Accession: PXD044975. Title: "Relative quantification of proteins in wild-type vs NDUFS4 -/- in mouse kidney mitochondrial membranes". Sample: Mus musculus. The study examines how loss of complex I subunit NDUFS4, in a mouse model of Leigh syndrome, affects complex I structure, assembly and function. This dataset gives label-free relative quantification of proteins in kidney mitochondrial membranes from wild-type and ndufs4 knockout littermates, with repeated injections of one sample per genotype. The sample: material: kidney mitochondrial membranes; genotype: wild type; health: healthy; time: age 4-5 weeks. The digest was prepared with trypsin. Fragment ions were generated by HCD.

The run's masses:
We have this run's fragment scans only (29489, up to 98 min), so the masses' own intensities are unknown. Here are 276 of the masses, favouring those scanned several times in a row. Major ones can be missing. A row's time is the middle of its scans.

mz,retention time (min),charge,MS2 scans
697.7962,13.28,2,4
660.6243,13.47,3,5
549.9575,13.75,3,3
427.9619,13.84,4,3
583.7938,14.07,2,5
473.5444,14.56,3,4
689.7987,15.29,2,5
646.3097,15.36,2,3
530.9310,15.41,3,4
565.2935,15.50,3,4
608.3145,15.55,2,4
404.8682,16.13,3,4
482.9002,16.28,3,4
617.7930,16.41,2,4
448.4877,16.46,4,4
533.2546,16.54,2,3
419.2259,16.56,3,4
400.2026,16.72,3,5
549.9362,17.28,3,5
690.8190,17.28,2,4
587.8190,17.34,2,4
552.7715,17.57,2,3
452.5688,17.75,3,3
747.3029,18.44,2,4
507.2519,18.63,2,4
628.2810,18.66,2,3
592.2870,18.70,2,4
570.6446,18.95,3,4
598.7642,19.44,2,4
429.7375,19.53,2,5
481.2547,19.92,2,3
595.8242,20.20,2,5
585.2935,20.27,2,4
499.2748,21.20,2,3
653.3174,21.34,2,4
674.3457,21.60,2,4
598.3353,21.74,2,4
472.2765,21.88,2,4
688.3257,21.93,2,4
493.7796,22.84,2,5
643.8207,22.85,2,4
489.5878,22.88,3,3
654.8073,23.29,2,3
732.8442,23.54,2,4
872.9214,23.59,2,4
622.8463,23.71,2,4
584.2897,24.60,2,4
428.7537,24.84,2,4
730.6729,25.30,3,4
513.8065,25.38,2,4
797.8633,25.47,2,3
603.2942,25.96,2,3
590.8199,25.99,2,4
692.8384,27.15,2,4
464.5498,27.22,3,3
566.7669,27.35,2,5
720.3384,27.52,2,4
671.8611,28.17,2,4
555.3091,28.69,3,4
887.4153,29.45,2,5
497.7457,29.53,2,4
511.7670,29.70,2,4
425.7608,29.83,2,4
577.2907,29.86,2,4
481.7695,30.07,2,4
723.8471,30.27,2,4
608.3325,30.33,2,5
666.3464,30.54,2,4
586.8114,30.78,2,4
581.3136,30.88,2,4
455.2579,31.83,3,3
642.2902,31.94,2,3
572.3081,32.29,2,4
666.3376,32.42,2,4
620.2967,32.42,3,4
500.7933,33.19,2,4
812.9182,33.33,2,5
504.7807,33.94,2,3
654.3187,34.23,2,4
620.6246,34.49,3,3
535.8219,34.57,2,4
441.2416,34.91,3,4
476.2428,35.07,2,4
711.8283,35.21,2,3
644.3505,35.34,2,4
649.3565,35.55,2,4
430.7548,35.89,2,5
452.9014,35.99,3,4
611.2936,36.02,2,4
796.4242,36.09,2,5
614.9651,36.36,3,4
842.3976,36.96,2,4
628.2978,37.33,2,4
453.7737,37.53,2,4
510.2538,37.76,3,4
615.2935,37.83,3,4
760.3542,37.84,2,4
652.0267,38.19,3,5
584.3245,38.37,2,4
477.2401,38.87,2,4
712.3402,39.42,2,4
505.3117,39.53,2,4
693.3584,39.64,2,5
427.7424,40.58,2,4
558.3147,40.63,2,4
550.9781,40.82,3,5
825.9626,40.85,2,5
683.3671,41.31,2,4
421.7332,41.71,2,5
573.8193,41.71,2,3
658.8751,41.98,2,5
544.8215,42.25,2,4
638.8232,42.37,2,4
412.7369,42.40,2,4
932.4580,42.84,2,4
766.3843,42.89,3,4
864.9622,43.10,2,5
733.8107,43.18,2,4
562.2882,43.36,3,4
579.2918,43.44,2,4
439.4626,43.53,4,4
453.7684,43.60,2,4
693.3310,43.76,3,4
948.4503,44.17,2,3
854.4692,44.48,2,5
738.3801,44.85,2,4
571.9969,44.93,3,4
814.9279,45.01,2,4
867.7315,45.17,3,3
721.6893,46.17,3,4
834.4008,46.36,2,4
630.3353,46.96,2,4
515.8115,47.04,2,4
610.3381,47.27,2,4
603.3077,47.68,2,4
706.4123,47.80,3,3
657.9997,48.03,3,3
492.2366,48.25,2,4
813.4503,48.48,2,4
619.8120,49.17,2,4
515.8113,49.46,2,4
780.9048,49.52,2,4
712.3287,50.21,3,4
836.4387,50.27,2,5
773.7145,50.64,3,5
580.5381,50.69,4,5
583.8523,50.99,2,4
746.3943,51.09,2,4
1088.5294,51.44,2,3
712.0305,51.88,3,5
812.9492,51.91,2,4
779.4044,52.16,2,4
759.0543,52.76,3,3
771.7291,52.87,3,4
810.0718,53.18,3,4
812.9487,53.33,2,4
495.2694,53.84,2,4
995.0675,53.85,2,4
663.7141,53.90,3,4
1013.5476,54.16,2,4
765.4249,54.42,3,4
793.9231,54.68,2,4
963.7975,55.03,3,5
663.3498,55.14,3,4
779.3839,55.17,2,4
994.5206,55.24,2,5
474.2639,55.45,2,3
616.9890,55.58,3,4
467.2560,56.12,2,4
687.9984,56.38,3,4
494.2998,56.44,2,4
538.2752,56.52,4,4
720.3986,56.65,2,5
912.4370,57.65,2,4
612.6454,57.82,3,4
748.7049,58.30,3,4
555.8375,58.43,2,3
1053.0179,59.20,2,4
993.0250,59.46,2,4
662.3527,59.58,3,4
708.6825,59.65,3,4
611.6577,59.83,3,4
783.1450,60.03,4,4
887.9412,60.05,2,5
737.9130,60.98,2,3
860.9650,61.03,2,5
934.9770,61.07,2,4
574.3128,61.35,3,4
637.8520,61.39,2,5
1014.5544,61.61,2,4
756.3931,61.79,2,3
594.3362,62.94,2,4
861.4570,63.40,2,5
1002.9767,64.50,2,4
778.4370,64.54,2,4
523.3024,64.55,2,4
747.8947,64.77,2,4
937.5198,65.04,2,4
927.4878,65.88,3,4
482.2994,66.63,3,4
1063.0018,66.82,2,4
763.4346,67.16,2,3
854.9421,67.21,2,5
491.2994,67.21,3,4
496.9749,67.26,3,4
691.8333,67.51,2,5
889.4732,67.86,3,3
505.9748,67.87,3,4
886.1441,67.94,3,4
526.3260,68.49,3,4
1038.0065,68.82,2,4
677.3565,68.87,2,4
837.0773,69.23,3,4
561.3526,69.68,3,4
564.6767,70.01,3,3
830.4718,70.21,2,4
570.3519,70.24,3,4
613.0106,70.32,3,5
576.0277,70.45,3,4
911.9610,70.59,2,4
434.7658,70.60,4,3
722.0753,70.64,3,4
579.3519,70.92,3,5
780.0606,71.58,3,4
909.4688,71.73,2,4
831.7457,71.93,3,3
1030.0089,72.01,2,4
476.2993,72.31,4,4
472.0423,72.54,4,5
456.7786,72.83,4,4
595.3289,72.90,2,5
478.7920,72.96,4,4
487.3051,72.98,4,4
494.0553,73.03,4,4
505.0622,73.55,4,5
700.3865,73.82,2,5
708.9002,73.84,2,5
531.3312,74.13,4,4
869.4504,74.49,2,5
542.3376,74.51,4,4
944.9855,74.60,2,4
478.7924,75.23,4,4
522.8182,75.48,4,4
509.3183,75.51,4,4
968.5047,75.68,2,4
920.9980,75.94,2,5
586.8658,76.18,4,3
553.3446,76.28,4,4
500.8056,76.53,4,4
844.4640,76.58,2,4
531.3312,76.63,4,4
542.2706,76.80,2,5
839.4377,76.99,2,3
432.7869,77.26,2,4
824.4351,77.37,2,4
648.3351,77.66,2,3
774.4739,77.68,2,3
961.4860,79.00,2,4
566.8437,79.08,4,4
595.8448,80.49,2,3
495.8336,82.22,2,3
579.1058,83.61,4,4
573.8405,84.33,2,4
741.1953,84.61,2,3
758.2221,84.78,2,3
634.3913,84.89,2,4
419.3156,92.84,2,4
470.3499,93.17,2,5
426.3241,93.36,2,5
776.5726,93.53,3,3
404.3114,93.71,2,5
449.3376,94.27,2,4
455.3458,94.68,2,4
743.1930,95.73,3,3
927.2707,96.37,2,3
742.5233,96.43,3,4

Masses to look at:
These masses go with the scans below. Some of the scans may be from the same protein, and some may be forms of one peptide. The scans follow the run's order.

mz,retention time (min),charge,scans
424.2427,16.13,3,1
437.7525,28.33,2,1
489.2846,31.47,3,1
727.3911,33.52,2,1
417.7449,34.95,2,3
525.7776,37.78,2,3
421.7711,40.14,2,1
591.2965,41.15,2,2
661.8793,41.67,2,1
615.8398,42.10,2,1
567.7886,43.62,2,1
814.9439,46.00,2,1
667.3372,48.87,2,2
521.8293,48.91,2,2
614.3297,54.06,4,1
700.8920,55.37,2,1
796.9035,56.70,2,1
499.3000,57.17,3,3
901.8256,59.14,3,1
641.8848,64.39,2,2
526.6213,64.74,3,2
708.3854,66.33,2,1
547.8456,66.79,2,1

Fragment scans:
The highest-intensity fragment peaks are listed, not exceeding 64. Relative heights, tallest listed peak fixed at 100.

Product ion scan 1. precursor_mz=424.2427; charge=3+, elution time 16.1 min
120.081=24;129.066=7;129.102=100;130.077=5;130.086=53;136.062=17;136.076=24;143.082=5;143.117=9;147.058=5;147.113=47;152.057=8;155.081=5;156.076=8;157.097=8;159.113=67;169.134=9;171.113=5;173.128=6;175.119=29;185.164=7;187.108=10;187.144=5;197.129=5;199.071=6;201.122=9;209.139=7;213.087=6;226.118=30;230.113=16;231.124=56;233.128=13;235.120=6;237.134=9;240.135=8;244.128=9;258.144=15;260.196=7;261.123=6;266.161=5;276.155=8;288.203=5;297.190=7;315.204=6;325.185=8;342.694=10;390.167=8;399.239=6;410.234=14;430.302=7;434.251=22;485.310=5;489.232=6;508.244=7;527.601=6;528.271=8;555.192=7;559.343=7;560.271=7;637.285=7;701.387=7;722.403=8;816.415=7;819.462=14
Fragment ions: 147.113 -> y1 | 260.196 -> y2 | 430.302 -> y4 | 559.343 -> y5 | 722.403 -> y6 | 819.462 -> y7 | 410.234 -> y7^2 | 187.108 -> b2 | 315.204 -> b3 | 129.102 -> y1-H2O | 130.086 -> y1-NH3 | 297.190 -> b3-H2O | 434.251 -> b4-H2O | 159.113 -> a2 | 390.167 -> internal-PYE | 489.232 -> internal-PYEV | 560.271 -> internal-PYEVA | 136.076 -> imm Y
Possible identities: {"SVKHPYEVAIK": "very strong"}
Source protein: Peroxisomal bifunctional enzyme (Ehhadh, Q9DBM2)

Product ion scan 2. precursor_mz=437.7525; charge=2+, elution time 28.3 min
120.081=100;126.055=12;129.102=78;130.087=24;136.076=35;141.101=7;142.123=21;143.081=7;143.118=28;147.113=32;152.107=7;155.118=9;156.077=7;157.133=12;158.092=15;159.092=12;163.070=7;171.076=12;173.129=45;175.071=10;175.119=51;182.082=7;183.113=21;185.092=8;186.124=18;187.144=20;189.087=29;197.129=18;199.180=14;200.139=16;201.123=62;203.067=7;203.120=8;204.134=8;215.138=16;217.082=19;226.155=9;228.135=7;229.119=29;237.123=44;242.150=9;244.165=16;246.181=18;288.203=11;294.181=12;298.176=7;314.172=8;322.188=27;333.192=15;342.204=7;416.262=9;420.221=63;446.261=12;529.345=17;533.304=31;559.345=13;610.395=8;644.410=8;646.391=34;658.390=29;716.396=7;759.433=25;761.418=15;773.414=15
Fragment ions: 175.119 -> y1 | 420.221 -> y4 | 533.304 -> y5 | 646.391 -> y6 | 761.418 -> y7 | 229.119 -> b2 | 342.204 -> b3 | 158.092 -> y1-NH3 | 201.123 -> a2
Possible identities: {"LDLITSGR": "very strong"}
Source protein: Peroxisomal bifunctional enzyme (Ehhadh, Q9DBM2) (or a close relative)
Another precursor seems to contribute: LTELQLR, 2+, precursor 436.76. Ions: 215.138 -> b2 | 288.203 -> y2 | 416.262 -> y3 | 529.345 -> y4 | 658.390 -> y5 | 759.433 -> y6

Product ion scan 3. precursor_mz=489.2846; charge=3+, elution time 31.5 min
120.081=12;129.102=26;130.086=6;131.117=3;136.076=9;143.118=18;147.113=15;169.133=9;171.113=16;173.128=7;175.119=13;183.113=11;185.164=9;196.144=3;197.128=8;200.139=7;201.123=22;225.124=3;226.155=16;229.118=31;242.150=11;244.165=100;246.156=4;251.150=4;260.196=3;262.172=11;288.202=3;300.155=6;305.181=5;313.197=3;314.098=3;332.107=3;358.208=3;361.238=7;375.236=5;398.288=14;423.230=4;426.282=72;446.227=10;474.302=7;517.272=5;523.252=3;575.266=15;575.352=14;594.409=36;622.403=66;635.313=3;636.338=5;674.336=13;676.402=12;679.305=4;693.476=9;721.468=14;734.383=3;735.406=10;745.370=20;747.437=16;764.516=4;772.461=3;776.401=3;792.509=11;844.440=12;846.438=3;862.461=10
Fragment ions: 147.113 -> y1 | 244.165 -> y2 | 446.227 -> y4 | 575.266 -> y5 | 674.336 -> y6 | 745.370 -> y7 | 844.440 -> y8 | 313.197 -> b3 | 426.282 -> b4 | 262.172 -> b5^2 | 622.403 -> b6 | 721.468 -> b7 | 361.238 -> b7^2 | 792.509 -> b8 | 129.102 -> y1-H2O | 130.086 -> y1-NH3 | 226.155 -> y2-H2O | 120.081 -> b2-NH3^2 | 398.288 -> a4 | 594.409 -> a6 | 693.476 -> a7 | 764.516 -> a8 | 143.118 -> internal-GI-CO | 169.133 -> internal-PV-CO | 171.113 -> internal-GI | 197.128 -> internal-PV | 201.123 -> internal-VE-CO | 229.118 -> internal-VE | 300.155 -> internal-AVE | 314.098 -> internal-ESD-H2O | 332.107 -> internal-ESD
Possible identities: {"RVGIPVVAVESDPK": "very strong"}
Source protein: Peroxisomal bifunctional enzyme (Ehhadh, Q9DBM2)

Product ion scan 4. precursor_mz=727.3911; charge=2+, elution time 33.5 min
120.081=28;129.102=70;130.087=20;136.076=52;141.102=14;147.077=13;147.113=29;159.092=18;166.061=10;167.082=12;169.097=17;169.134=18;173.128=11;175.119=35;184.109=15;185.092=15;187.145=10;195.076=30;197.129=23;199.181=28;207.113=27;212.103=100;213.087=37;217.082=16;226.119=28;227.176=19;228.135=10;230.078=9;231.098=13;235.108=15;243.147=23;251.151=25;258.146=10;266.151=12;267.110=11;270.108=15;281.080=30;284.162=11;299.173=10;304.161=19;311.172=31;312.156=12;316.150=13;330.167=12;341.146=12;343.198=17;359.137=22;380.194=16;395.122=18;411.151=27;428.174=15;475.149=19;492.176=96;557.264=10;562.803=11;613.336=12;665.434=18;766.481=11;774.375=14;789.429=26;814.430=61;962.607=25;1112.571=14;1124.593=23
Fragment ions: 281.080 -> y2 | 395.122 -> y3 | 492.176 -> y4 | 227.176 -> b2 | 665.434 -> b6 | 962.607 -> b9 | 217.082 -> y2-CH4SO | 475.149 -> y4-NH3 | 199.181 -> a2
Possible identities: {"ILNKPVPSLPNM[Oxidation]D": "moderate"}
Source protein: Peroxisomal bifunctional enzyme (Ehhadh, Q9DBM2), if the peptide is right

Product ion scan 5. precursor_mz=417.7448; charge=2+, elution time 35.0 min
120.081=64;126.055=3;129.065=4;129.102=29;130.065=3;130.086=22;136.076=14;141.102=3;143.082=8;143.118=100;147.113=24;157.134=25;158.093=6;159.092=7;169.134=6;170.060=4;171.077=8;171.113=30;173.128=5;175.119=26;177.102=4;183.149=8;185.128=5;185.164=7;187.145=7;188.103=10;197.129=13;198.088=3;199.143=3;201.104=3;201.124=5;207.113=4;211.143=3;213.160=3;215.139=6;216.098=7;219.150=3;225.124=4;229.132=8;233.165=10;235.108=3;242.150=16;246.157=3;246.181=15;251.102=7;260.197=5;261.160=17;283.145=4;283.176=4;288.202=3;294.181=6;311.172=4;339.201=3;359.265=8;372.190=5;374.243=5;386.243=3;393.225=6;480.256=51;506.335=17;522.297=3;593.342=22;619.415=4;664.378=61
Fragment ions: 175.119 -> y1 | 246.157 -> y2 | 393.225 -> y3 | 480.256 -> y4 | 593.342 -> y5 | 664.378 -> y6 | 171.113 -> b2 | 242.150 -> b3 | 158.093 -> y1-NH3 | 229.132 -> y2-NH3 | 143.118 -> a2 | 157.134 -> internal-IA-CO | 173.128 -> internal-IS-CO | 185.128 -> internal-IA | 201.124 -> internal-IS | 207.113 -> internal-SF-CO | 235.108 -> internal-SF | 120.081 -> imm F
Possible identities: {"GIAISFAR": "very strong"}
Source protein: Peroxisomal bifunctional enzyme (Ehhadh, Q9DBM2)

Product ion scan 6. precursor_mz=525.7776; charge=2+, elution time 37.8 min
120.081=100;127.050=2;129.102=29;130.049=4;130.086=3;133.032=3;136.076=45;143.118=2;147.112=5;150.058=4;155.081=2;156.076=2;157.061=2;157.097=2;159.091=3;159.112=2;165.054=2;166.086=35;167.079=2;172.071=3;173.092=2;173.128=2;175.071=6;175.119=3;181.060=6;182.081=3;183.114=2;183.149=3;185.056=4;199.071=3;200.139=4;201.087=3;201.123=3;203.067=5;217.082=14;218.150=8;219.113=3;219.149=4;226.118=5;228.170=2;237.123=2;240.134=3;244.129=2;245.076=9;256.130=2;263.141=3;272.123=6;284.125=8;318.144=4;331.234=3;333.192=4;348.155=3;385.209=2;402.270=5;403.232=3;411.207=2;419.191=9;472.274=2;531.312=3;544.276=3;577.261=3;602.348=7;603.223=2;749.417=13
Fragment ions: 147.112 -> y1 | 218.150 -> y2 | 331.234 -> y3 | 402.270 -> y4 | 531.312 -> y5 | 602.348 -> y6 | 749.417 -> y7 | 203.067 -> b2 | 129.102 -> y1-H2O | 130.086 -> y1-NH3 | 200.139 -> y2-H2O | 201.123 -> y2-NH3 | 185.056 -> b2-H2O | 284.125 -> b3-H2O | 175.071 -> a2 | 272.123 -> internal-AEA | 348.155 -> internal-FAE | 385.209 -> internal-AEAI | 419.191 -> internal-FAEA | 120.081 -> imm F
Possible identities: {"DSVFAEAIAK": "very strong"}
Source protein: Peroxisomal bifunctional enzyme (Ehhadh, Q9DBM2)

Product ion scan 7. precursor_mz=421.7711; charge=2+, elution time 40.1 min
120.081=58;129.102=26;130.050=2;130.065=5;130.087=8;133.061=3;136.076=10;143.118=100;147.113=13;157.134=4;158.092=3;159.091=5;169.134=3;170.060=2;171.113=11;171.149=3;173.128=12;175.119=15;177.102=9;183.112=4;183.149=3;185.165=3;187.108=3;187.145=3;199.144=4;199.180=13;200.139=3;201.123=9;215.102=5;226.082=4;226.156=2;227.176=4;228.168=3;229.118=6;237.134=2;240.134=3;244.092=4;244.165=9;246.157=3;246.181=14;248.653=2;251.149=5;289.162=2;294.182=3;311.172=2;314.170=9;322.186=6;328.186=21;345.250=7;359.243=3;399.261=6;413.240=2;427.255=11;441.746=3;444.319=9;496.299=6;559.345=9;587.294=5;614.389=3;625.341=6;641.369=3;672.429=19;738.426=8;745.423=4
Fragment ions: 147.113 -> y1 | 246.181 -> y2 | 345.250 -> y3 | 444.319 -> y4 | 559.345 -> y5 | 672.429 -> y6 | 171.113 -> b2 | 129.102 -> y1-H2O | 130.087 -> y1-NH3 | 143.118 -> a2 | 314.170 -> internal-DVV | 328.186 -> internal-LDV | 413.240 -> internal-DVVV | 427.255 -> internal-LDVV
Possible identities: {"GILDVVVK": "very strong"}
Source protein: Peroxisomal bifunctional enzyme (Ehhadh, Q9DBM2)

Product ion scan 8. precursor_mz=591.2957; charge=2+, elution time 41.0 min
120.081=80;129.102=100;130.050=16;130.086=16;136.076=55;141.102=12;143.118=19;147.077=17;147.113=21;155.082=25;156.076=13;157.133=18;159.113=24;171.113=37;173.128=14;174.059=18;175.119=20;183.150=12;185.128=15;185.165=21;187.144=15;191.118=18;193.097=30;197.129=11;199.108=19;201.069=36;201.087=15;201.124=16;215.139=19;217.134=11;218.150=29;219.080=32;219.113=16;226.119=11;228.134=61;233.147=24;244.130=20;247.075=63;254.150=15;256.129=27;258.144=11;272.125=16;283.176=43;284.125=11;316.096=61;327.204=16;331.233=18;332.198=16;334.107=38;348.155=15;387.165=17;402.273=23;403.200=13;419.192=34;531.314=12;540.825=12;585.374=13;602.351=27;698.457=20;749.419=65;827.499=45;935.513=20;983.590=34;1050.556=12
Compared with scan 6, this peptide measures about 131.04 Da heavier. Recurring here: that scan's y1, y2, y3, y4, y5, y6 and y7. Shifted by that mass: that scan's b2 to 334.107 (b3 here).
Fragment ions: 147.113 -> y1 | 218.150 -> y2 | 331.233 -> y3 | 402.273 -> y4 | 531.314 -> y5 | 602.351 -> y6 | 749.419 -> y7 | 935.513 -> y9 | 1050.556 -> y10 | 247.075 -> b2 | 334.107 -> b3 | 129.102 -> y1-H2O | 130.086 -> y1-NH3 | 201.124 -> y2-NH3 | 316.096 -> b3-H2O | 219.080 -> a2 | 272.125 -> internal-AEA | 348.155 -> internal-FAE | 419.192 -> internal-FAEA | 120.081 -> imm F
Possible identities: {"MDSVFAEAIAK": "very strong"}
Source protein: Peroxisomal bifunctional enzyme (Ehhadh, Q9DBM2)

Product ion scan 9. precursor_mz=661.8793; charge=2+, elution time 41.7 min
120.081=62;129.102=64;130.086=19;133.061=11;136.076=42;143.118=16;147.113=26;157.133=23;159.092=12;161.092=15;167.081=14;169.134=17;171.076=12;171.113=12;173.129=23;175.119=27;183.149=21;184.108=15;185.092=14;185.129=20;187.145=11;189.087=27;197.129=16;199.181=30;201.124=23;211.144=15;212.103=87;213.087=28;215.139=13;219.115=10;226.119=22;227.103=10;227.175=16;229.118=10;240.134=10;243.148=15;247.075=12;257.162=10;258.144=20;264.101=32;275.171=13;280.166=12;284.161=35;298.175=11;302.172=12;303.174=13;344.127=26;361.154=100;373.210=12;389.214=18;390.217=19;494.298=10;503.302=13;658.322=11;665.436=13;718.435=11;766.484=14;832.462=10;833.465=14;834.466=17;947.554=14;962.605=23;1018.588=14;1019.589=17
Fragment ions: 264.101 -> y2 | 361.154 -> y3 | 658.322 -> y6 | 227.175 -> b2 | 665.436 -> b6 | 962.605 -> b9 | 247.075 -> y2-NH3 | 344.127 -> y3-NH3 | 199.181 -> a2
Possible identities: {"ILNKPVPSLPNM": "weak"}
Source protein: Peroxisomal bifunctional enzyme (Ehhadh, Q9DBM2), if the peptide is right

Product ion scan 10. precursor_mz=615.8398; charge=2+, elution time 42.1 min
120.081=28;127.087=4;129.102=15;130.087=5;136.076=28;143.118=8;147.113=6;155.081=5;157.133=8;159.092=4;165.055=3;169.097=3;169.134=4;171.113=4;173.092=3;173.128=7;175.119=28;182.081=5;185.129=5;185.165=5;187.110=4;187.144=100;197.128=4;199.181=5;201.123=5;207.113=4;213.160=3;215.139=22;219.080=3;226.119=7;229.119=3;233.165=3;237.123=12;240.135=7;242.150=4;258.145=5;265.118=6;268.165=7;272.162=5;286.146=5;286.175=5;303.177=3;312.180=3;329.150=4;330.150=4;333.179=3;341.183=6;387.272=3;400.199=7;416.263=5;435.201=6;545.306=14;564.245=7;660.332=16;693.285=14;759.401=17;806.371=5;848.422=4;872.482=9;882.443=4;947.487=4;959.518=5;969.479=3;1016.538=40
Fragment ions: 175.119 -> y1 | 303.177 -> y2 | 416.263 -> y3 | 545.306 -> y4 | 660.332 -> y5 | 759.401 -> y6 | 872.482 -> y7 | 959.518 -> y8 | 1016.538 -> y9 | 215.139 -> b2 | 272.162 -> b3 | 197.128 -> b2-H2O | 341.183 -> b4-H2O | 187.144 -> a2 | 143.118 -> internal-LG-CO | 171.113 -> internal-LG | 173.128 -> internal-SL-CO | 185.165 -> internal-LV-CO | 201.123 -> internal-SL | 213.160 -> internal-LV | 240.135 -> internal-LGS-H2O | 242.150 -> internal-IQ | 258.145 -> internal-LGS
Possible identities: {"TLGSLVDEIQR": "very strong"}
Source protein: Peroxisomal bifunctional enzyme (Ehhadh, Q9DBM2)

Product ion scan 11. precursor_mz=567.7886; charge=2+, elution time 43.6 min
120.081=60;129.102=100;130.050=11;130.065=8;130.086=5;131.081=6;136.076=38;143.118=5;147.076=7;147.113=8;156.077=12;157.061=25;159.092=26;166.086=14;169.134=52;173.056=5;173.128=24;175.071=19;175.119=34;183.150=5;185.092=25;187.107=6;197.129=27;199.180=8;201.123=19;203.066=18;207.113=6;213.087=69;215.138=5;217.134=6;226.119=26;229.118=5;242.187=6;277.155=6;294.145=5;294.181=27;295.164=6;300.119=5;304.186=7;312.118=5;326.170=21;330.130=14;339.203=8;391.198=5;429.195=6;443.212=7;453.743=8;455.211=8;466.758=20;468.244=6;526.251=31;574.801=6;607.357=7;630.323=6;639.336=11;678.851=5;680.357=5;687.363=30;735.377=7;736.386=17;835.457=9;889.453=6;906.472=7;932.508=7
Fragment ions: 166.086 -> y1 | 294.181 -> y2 | 736.386 -> y6 | 835.457 -> y7 | 932.508 -> y8 | 466.758 -> y8^2 | 203.066 -> b2 | 300.119 -> b3 | 277.155 -> y2-NH3 | 175.071 -> a2 | 120.081 -> imm F
Possible identities: {"SDPVEEAIKF": "very strong"}
Source protein: Peroxisomal bifunctional enzyme (Ehhadh, Q9DBM2)

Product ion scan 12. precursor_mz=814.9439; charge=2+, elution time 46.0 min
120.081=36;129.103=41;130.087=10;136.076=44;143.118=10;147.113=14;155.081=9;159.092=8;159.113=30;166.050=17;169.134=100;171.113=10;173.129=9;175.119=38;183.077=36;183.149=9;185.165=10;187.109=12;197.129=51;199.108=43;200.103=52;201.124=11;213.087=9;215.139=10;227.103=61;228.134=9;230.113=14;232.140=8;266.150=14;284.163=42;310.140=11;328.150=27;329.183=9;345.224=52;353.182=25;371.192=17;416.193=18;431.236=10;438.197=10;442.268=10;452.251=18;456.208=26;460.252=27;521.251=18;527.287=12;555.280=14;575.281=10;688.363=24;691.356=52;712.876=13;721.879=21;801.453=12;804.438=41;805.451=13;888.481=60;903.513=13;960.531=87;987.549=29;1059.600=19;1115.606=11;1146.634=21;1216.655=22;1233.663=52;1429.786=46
Fragment ions: 175.119 -> y1 | 232.140 -> y2 | 521.251 -> y5 | 691.356 -> y7 | 804.438 -> y8 | 903.513 -> y9 | 960.531 -> y10 | 1059.600 -> y11 | 1146.634 -> y12 | 1233.663 -> y13 | 1429.786 -> y15 | 200.103 -> b2 | 183.077 -> b2-NH3 | 228.134 -> internal-GLG | 266.150 -> internal-PVS-H2O | 284.163 -> internal-PVS | 329.183 -> internal-GLGT | 371.192 -> internal-PVSS | 527.287 -> internal-PVSSVG
Possible identities: {"AQPVSSVGVLGLGTMGR": "very strong"}
Source protein: Peroxisomal bifunctional enzyme (Ehhadh, Q9DBM2)

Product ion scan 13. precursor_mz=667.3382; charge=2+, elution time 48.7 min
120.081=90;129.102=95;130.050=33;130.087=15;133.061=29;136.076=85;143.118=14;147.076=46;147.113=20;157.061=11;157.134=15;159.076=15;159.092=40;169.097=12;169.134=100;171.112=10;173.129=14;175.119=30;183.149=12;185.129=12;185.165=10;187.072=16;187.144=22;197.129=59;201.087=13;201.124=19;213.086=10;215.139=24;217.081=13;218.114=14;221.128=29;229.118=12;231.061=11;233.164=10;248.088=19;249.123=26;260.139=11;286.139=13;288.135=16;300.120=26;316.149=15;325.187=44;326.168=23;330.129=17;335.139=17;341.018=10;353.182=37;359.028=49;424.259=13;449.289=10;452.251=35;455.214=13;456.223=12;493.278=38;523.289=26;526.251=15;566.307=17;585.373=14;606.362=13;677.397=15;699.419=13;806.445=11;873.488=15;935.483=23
Relative to scan 11, this peptide measures about 199.10 Da heavier. The peaks in common include scan 11's b3. Moved by the same mass, divided by the ion's charge: that scan's y2 to 493.278 (y4 here), y6 to 935.483 (y8 here), y8^2 to 566.307 (y10^2 here).
Fragment ions: 147.076 -> y1 | 218.114 -> y2 | 493.278 -> y4 | 606.362 -> y5 | 677.397 -> y6 | 806.445 -> y7 | 935.483 -> y8 | 566.307 -> y10^2 | 300.120 -> b3 | 130.050 -> y1-NH3 | 201.087 -> y2-NH3 | 330.129 -> internal-EEA | 455.214 -> internal-PVEE | 526.251 -> internal-PVEEA | 120.081 -> imm F
Possible identities: {"SDPVEEAIKFAQ": "very strong"}
Source protein: Peroxisomal bifunctional enzyme (Ehhadh, Q9DBM2)

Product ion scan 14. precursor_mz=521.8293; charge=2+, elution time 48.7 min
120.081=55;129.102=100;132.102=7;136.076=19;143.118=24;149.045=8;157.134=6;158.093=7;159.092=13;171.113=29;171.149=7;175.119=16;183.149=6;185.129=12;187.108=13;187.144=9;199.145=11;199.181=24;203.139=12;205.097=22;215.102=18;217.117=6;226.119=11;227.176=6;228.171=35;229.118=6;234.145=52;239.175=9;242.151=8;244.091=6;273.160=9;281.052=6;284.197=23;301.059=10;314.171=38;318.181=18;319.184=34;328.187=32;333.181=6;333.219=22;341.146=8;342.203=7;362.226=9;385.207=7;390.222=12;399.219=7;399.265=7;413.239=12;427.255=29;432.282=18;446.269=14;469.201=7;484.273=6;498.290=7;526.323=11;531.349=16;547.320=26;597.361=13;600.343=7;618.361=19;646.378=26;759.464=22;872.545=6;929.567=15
Fragment ions: 234.145 -> y2 | 432.282 -> y4 | 531.349 -> y5 | 646.378 -> y6 | 759.464 -> y7 | 872.545 -> y8 | 929.567 -> y9 | 171.113 -> b2 | 284.197 -> b3 | 217.117 -> y2-NH3 | 143.118 -> a2 | 314.171 -> internal-DVV | 328.187 -> internal-LDV | 342.203 -> internal-ILD | 413.239 -> internal-DVVV | 427.255 -> internal-LDVV
Possible identities: {"LGILDVVVKS": "very strong"}
Source protein: Peroxisomal bifunctional enzyme (Ehhadh, Q9DBM2)

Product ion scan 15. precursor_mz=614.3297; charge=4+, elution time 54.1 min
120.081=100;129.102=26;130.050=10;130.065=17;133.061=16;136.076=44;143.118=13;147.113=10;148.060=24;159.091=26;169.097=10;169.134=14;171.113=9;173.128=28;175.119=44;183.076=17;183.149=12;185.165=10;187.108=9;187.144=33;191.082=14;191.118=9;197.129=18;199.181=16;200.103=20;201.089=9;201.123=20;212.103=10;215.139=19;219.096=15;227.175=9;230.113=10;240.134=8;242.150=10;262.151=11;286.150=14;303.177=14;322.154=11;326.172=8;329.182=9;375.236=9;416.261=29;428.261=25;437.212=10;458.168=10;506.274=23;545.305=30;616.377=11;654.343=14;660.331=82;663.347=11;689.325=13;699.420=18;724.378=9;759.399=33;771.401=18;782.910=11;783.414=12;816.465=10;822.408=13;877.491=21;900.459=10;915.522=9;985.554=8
Compared with scan 10, this peptide measures about 1223.62 Da heavier. Recurring here: that scan's y1, y2, y3, y4, y5 and y6.
Fragment ions: 175.119 -> y1 | 303.177 -> y2 | 416.261 -> y3 | 545.305 -> y4 | 660.331 -> y5 | 759.399 -> y6 | 437.212 -> b4 | 286.150 -> b8^3 | 663.347 -> b13^2 | 322.154 -> y5-NH3^2 | 654.343 -> b13-H2O^2 | 782.910 -> b16-H2O^2 | 120.081 -> imm F | 783.414 -> b16-H2O^2 iso1
Possible identities: {"ADIHGFKSPTGLTLGSLVDEIQR": "strong"}
Source protein: Peroxisomal bifunctional enzyme (Ehhadh, Q9DBM2)

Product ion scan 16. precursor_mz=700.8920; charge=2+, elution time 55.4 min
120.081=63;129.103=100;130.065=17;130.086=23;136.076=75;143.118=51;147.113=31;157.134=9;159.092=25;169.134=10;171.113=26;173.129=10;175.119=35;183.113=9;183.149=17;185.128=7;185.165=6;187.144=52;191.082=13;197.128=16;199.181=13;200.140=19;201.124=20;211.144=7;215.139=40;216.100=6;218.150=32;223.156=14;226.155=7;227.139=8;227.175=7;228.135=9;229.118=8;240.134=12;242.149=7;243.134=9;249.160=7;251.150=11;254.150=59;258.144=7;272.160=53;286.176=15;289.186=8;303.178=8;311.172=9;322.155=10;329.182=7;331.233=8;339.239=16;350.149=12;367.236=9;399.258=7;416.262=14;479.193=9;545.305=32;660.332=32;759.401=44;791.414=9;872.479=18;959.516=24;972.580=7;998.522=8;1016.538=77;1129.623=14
Relative to scan 10, the neutral mass is about 170.10 Da heavier. Recurring here: that scan's y2, y3, y4, y5, y6, y7, y8 and y9.
Fragment ions: 175.119 -> y1 | 303.178 -> y2 | 416.262 -> y3 | 545.305 -> y4 | 660.332 -> y5 | 759.401 -> y6 | 872.479 -> y7 | 959.516 -> y8 | 1016.538 -> y9 | 1129.623 -> y10 | 171.113 -> b2 | 272.160 -> b3 | 998.522 -> y9-H2O | 254.150 -> b3-H2O | 367.236 -> b4-H2O | 143.118 -> a2 | 240.134 -> internal-LGS-H2O | 258.144 -> internal-LGS
Possible identities: {"GLTLGSLVDEIQR": "very strong"}
Source protein: Peroxisomal bifunctional enzyme (Ehhadh, Q9DBM2)

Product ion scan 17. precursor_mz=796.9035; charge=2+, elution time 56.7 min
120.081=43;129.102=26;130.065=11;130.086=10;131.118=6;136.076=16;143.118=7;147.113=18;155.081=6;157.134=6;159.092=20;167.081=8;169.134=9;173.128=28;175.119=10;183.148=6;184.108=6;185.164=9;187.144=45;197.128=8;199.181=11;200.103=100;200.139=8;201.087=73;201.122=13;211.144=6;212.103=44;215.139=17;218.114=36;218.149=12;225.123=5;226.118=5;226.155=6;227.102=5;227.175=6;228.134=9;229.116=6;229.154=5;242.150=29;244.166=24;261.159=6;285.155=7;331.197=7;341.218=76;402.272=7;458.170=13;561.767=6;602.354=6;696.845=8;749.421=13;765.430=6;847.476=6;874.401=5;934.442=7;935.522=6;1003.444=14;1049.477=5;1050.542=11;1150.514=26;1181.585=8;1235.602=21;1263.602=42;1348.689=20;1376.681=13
Relative to scan 8, the neutral mass is about 411.22 Da heavier. The peaks in common include that scan's y1, y2, y4, y6, y7, y9 and y10.
Fragment ions: 147.113 -> y1 | 218.149 -> y2 | 402.272 -> y4 | 602.354 -> y6 | 749.421 -> y7 | 935.522 -> y9 | 1050.542 -> y10 | 1181.585 -> y11 | 696.845 -> y13^2 | 201.122 -> b2 | 129.102 -> y1-H2O | 130.086 -> y1-NH3 | 200.139 -> y2-H2O | 173.128 -> a2 | 120.081 -> imm F
Possible identities: {"SLPNMDSVFAEAIAK": "very strong"}
Source protein: Peroxisomal bifunctional enzyme (Ehhadh, Q9DBM2)

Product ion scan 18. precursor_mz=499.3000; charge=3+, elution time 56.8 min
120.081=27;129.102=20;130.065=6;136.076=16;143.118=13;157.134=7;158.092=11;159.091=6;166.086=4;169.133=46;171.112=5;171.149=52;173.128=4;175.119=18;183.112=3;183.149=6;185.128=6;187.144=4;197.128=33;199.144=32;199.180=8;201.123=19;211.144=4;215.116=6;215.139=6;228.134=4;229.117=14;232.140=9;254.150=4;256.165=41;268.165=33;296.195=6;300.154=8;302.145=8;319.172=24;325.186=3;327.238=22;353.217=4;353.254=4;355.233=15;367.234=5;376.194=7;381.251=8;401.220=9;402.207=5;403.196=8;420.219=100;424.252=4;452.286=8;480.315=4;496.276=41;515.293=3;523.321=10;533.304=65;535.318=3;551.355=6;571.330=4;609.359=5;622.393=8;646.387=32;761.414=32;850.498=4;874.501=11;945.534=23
Compared with scan 2, this peptide measures about 621.39 Da heavier. Shared peaks include that scan's y1, y4, y5, y6 and y7. Shifted by that mass: that scan's b2 to 850.498 (b9 here).
Fragment ions: 175.119 -> y1 | 232.140 -> y2 | 319.172 -> y3 | 420.219 -> y4 | 533.304 -> y5 | 646.387 -> y6 | 761.414 -> y7 | 874.501 -> y8 | 945.534 -> y9 | 571.330 -> y11^2 | 199.144 -> b2 | 256.165 -> b3 | 355.233 -> b4 | 452.286 -> b5 | 551.355 -> b6 | 622.393 -> b7 | 850.498 -> b9 | 158.092 -> y1-NH3 | 215.116 -> y2-NH3 | 302.145 -> y3-NH3 | 402.207 -> y4-H2O | 403.196 -> y4-NH3 | 515.293 -> y5-H2O | 171.149 -> a2 | 327.238 -> a4 | 143.118 -> internal-VA-CO | 157.134 -> internal-AL-CO | 169.133 -> internal-VP-CO | 171.112 -> internal-VA | 185.128 -> internal-AL | 187.144 -> internal-IT-CO | 197.128 -> internal-VP | 201.123 -> internal-LD-CO | 215.139 -> internal-IT | 229.117 -> internal-LD | 254.150 -> internal-GVP | 268.165 -> internal-PVA | 296.195 -> internal-VPV | 300.154 -> internal-ALD | 353.217 -> internal-VGVP | 367.234 -> internal-VPVA | 381.251 -> internal-PVAL | 496.276 -> internal-PVALD | 609.359 -> internal-PVALDL
Possible identities: {"VVGVPVALDLITSGR": "very strong"}
Source protein: Peroxisomal bifunctional enzyme (Ehhadh, Q9DBM2)

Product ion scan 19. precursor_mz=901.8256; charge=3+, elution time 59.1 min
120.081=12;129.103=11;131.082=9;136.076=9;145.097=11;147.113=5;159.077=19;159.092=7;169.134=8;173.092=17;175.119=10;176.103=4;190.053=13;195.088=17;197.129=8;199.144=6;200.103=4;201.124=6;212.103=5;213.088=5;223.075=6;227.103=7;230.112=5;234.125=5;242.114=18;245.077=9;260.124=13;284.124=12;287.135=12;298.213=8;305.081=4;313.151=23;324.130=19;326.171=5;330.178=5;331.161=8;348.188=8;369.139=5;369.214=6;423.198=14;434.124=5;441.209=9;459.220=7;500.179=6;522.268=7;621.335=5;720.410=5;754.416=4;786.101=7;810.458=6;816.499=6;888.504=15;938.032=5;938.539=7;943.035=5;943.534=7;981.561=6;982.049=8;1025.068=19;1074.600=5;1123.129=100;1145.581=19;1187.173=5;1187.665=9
Fragment ions: 175.119 -> y1 | 810.458 -> y16^2 | 888.504 -> y18^2 | 938.032 -> y19^2 | 981.561 -> y20^2 | 1025.068 -> y21^2 | 1074.600 -> y22^2 | 1123.129 -> y23^2 | 173.092 -> b2 | 260.124 -> b3 | 331.161 -> b4 | 459.220 -> b5 | 242.114 -> b3-H2O | 313.151 -> b4-H2O | 441.209 -> b5-H2O | 145.097 -> a2 | 131.082 -> internal-AS-CO | 159.077 -> internal-AS | 169.134 -> internal-PV-CO | 197.129 -> internal-PV | 200.103 -> internal-AQ | 201.124 -> internal-IS | 212.103 -> internal-ASA-H2O | 230.112 -> internal-ASA | 287.135 -> internal-SAQ | 298.213 -> internal-IAI | 120.081 -> imm F | 938.539 -> y19^2 iso1
Possible identities: {"TASAQPVSSVGVLGLGTMGRGIAISFAR": "strong"}
Source protein: Peroxisomal bifunctional enzyme (Ehhadh, Q9DBM2)

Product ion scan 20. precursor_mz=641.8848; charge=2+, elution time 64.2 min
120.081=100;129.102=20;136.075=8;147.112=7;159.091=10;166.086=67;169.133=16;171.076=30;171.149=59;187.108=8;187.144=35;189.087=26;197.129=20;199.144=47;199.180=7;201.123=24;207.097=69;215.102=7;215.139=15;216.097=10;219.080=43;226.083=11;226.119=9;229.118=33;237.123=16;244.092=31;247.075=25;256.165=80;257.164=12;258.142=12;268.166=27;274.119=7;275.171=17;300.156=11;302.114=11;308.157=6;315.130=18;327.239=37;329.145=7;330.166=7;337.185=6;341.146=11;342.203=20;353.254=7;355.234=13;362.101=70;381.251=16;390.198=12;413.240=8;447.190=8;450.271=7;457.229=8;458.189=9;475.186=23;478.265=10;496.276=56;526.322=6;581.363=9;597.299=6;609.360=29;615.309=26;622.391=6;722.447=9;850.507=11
Compared with scan 18, this peptide measures about 213.12 Da lighter. Recurring here: that scan's b2, b3, b4, b7 and b9. Moved by the same mass: scan 18's y4 to 207.097 (y2 here).
Fragment ions: 207.097 -> y2 | 199.144 -> b2 | 256.165 -> b3 | 355.234 -> b4 | 622.391 -> b7 | 850.507 -> b9 | 189.087 -> y2-H2O | 171.149 -> a2 | 327.239 -> a4 | 268.166 -> internal-PVA | 300.156 -> internal-ALD | 342.203 -> internal-LDL | 381.251 -> internal-PVAL | 413.240 -> internal-ALDL | 496.276 -> internal-PVALD | 609.360 -> internal-PVALDL
Possible identities: {"VVGVPVALDLITS": "very strong"}
Source protein: Peroxisomal bifunctional enzyme (Ehhadh, Q9DBM2)

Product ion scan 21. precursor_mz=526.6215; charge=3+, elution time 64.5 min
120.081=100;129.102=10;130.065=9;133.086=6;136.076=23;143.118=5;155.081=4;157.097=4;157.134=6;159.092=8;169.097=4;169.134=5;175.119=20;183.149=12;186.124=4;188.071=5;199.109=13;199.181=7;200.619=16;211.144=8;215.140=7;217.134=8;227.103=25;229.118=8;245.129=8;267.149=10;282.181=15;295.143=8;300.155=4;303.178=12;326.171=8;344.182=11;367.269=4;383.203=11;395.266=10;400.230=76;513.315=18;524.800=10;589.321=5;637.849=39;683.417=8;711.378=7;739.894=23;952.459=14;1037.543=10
Fragment ions: 175.119 -> y1 | 303.178 -> y3 | 400.230 -> y4 | 200.619 -> y4^2 | 513.315 -> y5 | 683.417 -> y7 | 589.321 -> y11^2 | 637.849 -> y12^2 | 711.378 -> y13^2 | 739.894 -> y14^2 | 157.097 -> b2 | 952.459 -> b9 | 383.203 -> b4-H2O | 129.102 -> a2 | 155.081 -> internal-PG | 183.149 -> internal-LP-CO | 211.144 -> internal-LP | 217.134 -> internal-FP-CO | 245.129 -> internal-FP | 120.081 -> imm F
Possible identities: {"VGFPEVMLGILPGAR with a sodium ion in place of a proton (+21.982 Da); the site is not settled": "strong"}
Source protein: Peroxisomal bifunctional enzyme (Ehhadh, Q9DBM2)

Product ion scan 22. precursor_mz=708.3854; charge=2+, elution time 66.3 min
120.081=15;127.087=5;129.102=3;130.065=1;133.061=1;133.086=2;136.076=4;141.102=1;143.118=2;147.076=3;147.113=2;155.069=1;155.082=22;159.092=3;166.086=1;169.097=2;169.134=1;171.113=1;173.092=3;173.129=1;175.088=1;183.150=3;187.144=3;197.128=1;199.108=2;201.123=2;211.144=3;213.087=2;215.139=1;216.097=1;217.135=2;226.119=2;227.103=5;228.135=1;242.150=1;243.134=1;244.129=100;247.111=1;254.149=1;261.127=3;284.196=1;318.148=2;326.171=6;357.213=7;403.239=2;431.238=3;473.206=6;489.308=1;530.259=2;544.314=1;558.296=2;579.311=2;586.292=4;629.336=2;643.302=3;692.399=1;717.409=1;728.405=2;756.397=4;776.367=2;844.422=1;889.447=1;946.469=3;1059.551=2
Fragment ions: 147.076 -> y2 | 244.129 -> y3 | 357.213 -> y4 | 530.259 -> b5 | 629.336 -> b6 | 776.367 -> b7 | 889.447 -> b8 | 946.469 -> b9 | 1059.551 -> b10 | 226.119 -> y3-H2O | 129.102 -> a2 | 127.087 -> internal-PG-CO | 143.118 -> internal-LG-CO | 155.082 -> internal-PG | 171.113 -> internal-LG | 183.150 -> internal-LP-CO | 199.108 -> internal-PE-CO | 211.144 -> internal-LP | 227.103 -> internal-PE | 247.111 -> internal-VM[Oxidation] | 261.127 -> internal-M[Oxidation]L | 284.196 -> internal-LGI | 318.148 -> internal-M[Oxidation]LG | 326.171 -> internal-PEV | 473.206 -> internal-PEVM[Oxidation] | 586.292 -> internal-PEVM[Oxidation]L | 120.081 -> imm F
Possible identities: {"VGFPEVM[Oxidation]LGILPGA": "very strong"}
Source protein: Peroxisomal bifunctional enzyme (Ehhadh, Q9DBM2)

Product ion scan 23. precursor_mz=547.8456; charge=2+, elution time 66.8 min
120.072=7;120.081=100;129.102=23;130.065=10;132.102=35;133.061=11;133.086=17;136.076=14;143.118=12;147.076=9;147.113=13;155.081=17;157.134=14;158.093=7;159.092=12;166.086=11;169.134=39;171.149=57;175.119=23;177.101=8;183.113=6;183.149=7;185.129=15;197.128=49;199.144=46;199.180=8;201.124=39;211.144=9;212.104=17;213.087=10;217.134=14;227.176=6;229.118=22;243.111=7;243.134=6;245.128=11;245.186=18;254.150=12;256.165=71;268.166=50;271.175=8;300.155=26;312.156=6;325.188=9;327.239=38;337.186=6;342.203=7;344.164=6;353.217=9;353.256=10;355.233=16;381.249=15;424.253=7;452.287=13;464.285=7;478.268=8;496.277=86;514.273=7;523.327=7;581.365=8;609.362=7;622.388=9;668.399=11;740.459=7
Relative to scan 20, this peptide measures about 188.08 Da lighter. Recurring here: that scan's b2, b3, b4 and b7.
Fragment ions: 132.102 -> y1 | 245.186 -> y2 | 740.459 -> y7 | 199.144 -> b2 | 256.165 -> b3 | 355.233 -> b4 | 452.287 -> b5 | 622.388 -> b7 | 227.176 -> y2-H2O | 342.203 -> y3-H2O | 171.149 -> a2 | 327.239 -> a4 | 254.150 -> internal-GVP | 268.166 -> internal-PVA | 300.155 -> internal-ALD | 353.217 -> internal-VGVP | 381.249 -> internal-PVAL | 496.277 -> internal-PVALD | 609.362 -> internal-PVALDL
Possible identities: {"VVGVPVALDLI": "very strong"}
Source protein: Peroxisomal bifunctional enzyme (Ehhadh, Q9DBM2)

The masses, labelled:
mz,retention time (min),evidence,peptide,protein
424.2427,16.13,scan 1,SVKHPYEVAIK,Ehhadh
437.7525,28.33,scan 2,LDLITSGR,Ehhadh (or a close relative)
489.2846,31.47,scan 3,RVGIPVVAVESDPK,Ehhadh
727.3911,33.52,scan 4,ILNKPVPSLPNM[Oxidation]D (uncertain),"Ehhadh, if the peptide is right"
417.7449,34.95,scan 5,GIAISFAR,Ehhadh
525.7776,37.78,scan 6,DSVFAEAIAK,Ehhadh
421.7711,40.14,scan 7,GILDVVVK,Ehhadh
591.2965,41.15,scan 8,MDSVFAEAIAK,Ehhadh
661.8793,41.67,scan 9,ILNKPVPSLPNM (uncertain),"Ehhadh, if the peptide is right"
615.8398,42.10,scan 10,TLGSLVDEIQR,Ehhadh
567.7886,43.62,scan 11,SDPVEEAIKF,Ehhadh
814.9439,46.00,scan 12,AQPVSSVGVLGLGTMGR,Ehhadh
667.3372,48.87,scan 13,SDPVEEAIKFAQ,Ehhadh
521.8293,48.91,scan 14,LGILDVVVKS,Ehhadh
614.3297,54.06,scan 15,ADIHGFKSPTGLTLGSLVDEIQR,Ehhadh
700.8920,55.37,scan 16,GLTLGSLVDEIQR,Ehhadh
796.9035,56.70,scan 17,SLPNMDSVFAEAIAK,Ehhadh
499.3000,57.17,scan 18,VVGVPVALDLITSGR,Ehhadh
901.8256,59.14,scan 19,TASAQPVSSVGVLGLGTMGRGIAISFAR,Ehhadh
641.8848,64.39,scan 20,VVGVPVALDLITS,Ehhadh
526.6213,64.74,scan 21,VGFPEVMLGILPGAR with a sodium ion in place of a proton (+21.982 Da) (unlocalised),Ehhadh
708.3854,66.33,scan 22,VGFPEVM[Oxidation]LGILPGA,Ehhadh
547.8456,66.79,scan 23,VVGVPVALDLI,Ehhadh

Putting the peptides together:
- Scans 1, 2, 3, 5, 6, 7, 8, 10, 11, 12, 13, 14, 15, 16, 17, 18, 19, 20, 21, 22 and 23: 21 peptides of Peroxisomal bifunctional enzyme (Ehhadh, Q9DBM2). These scans cover residues 61-83, 118-132, 140-154, 164-184, 203-217, 238-248 and 289-329 of its 718 residues. 1 of the peptides could also come from a close relative. Scans 4 and 9 may belong here too.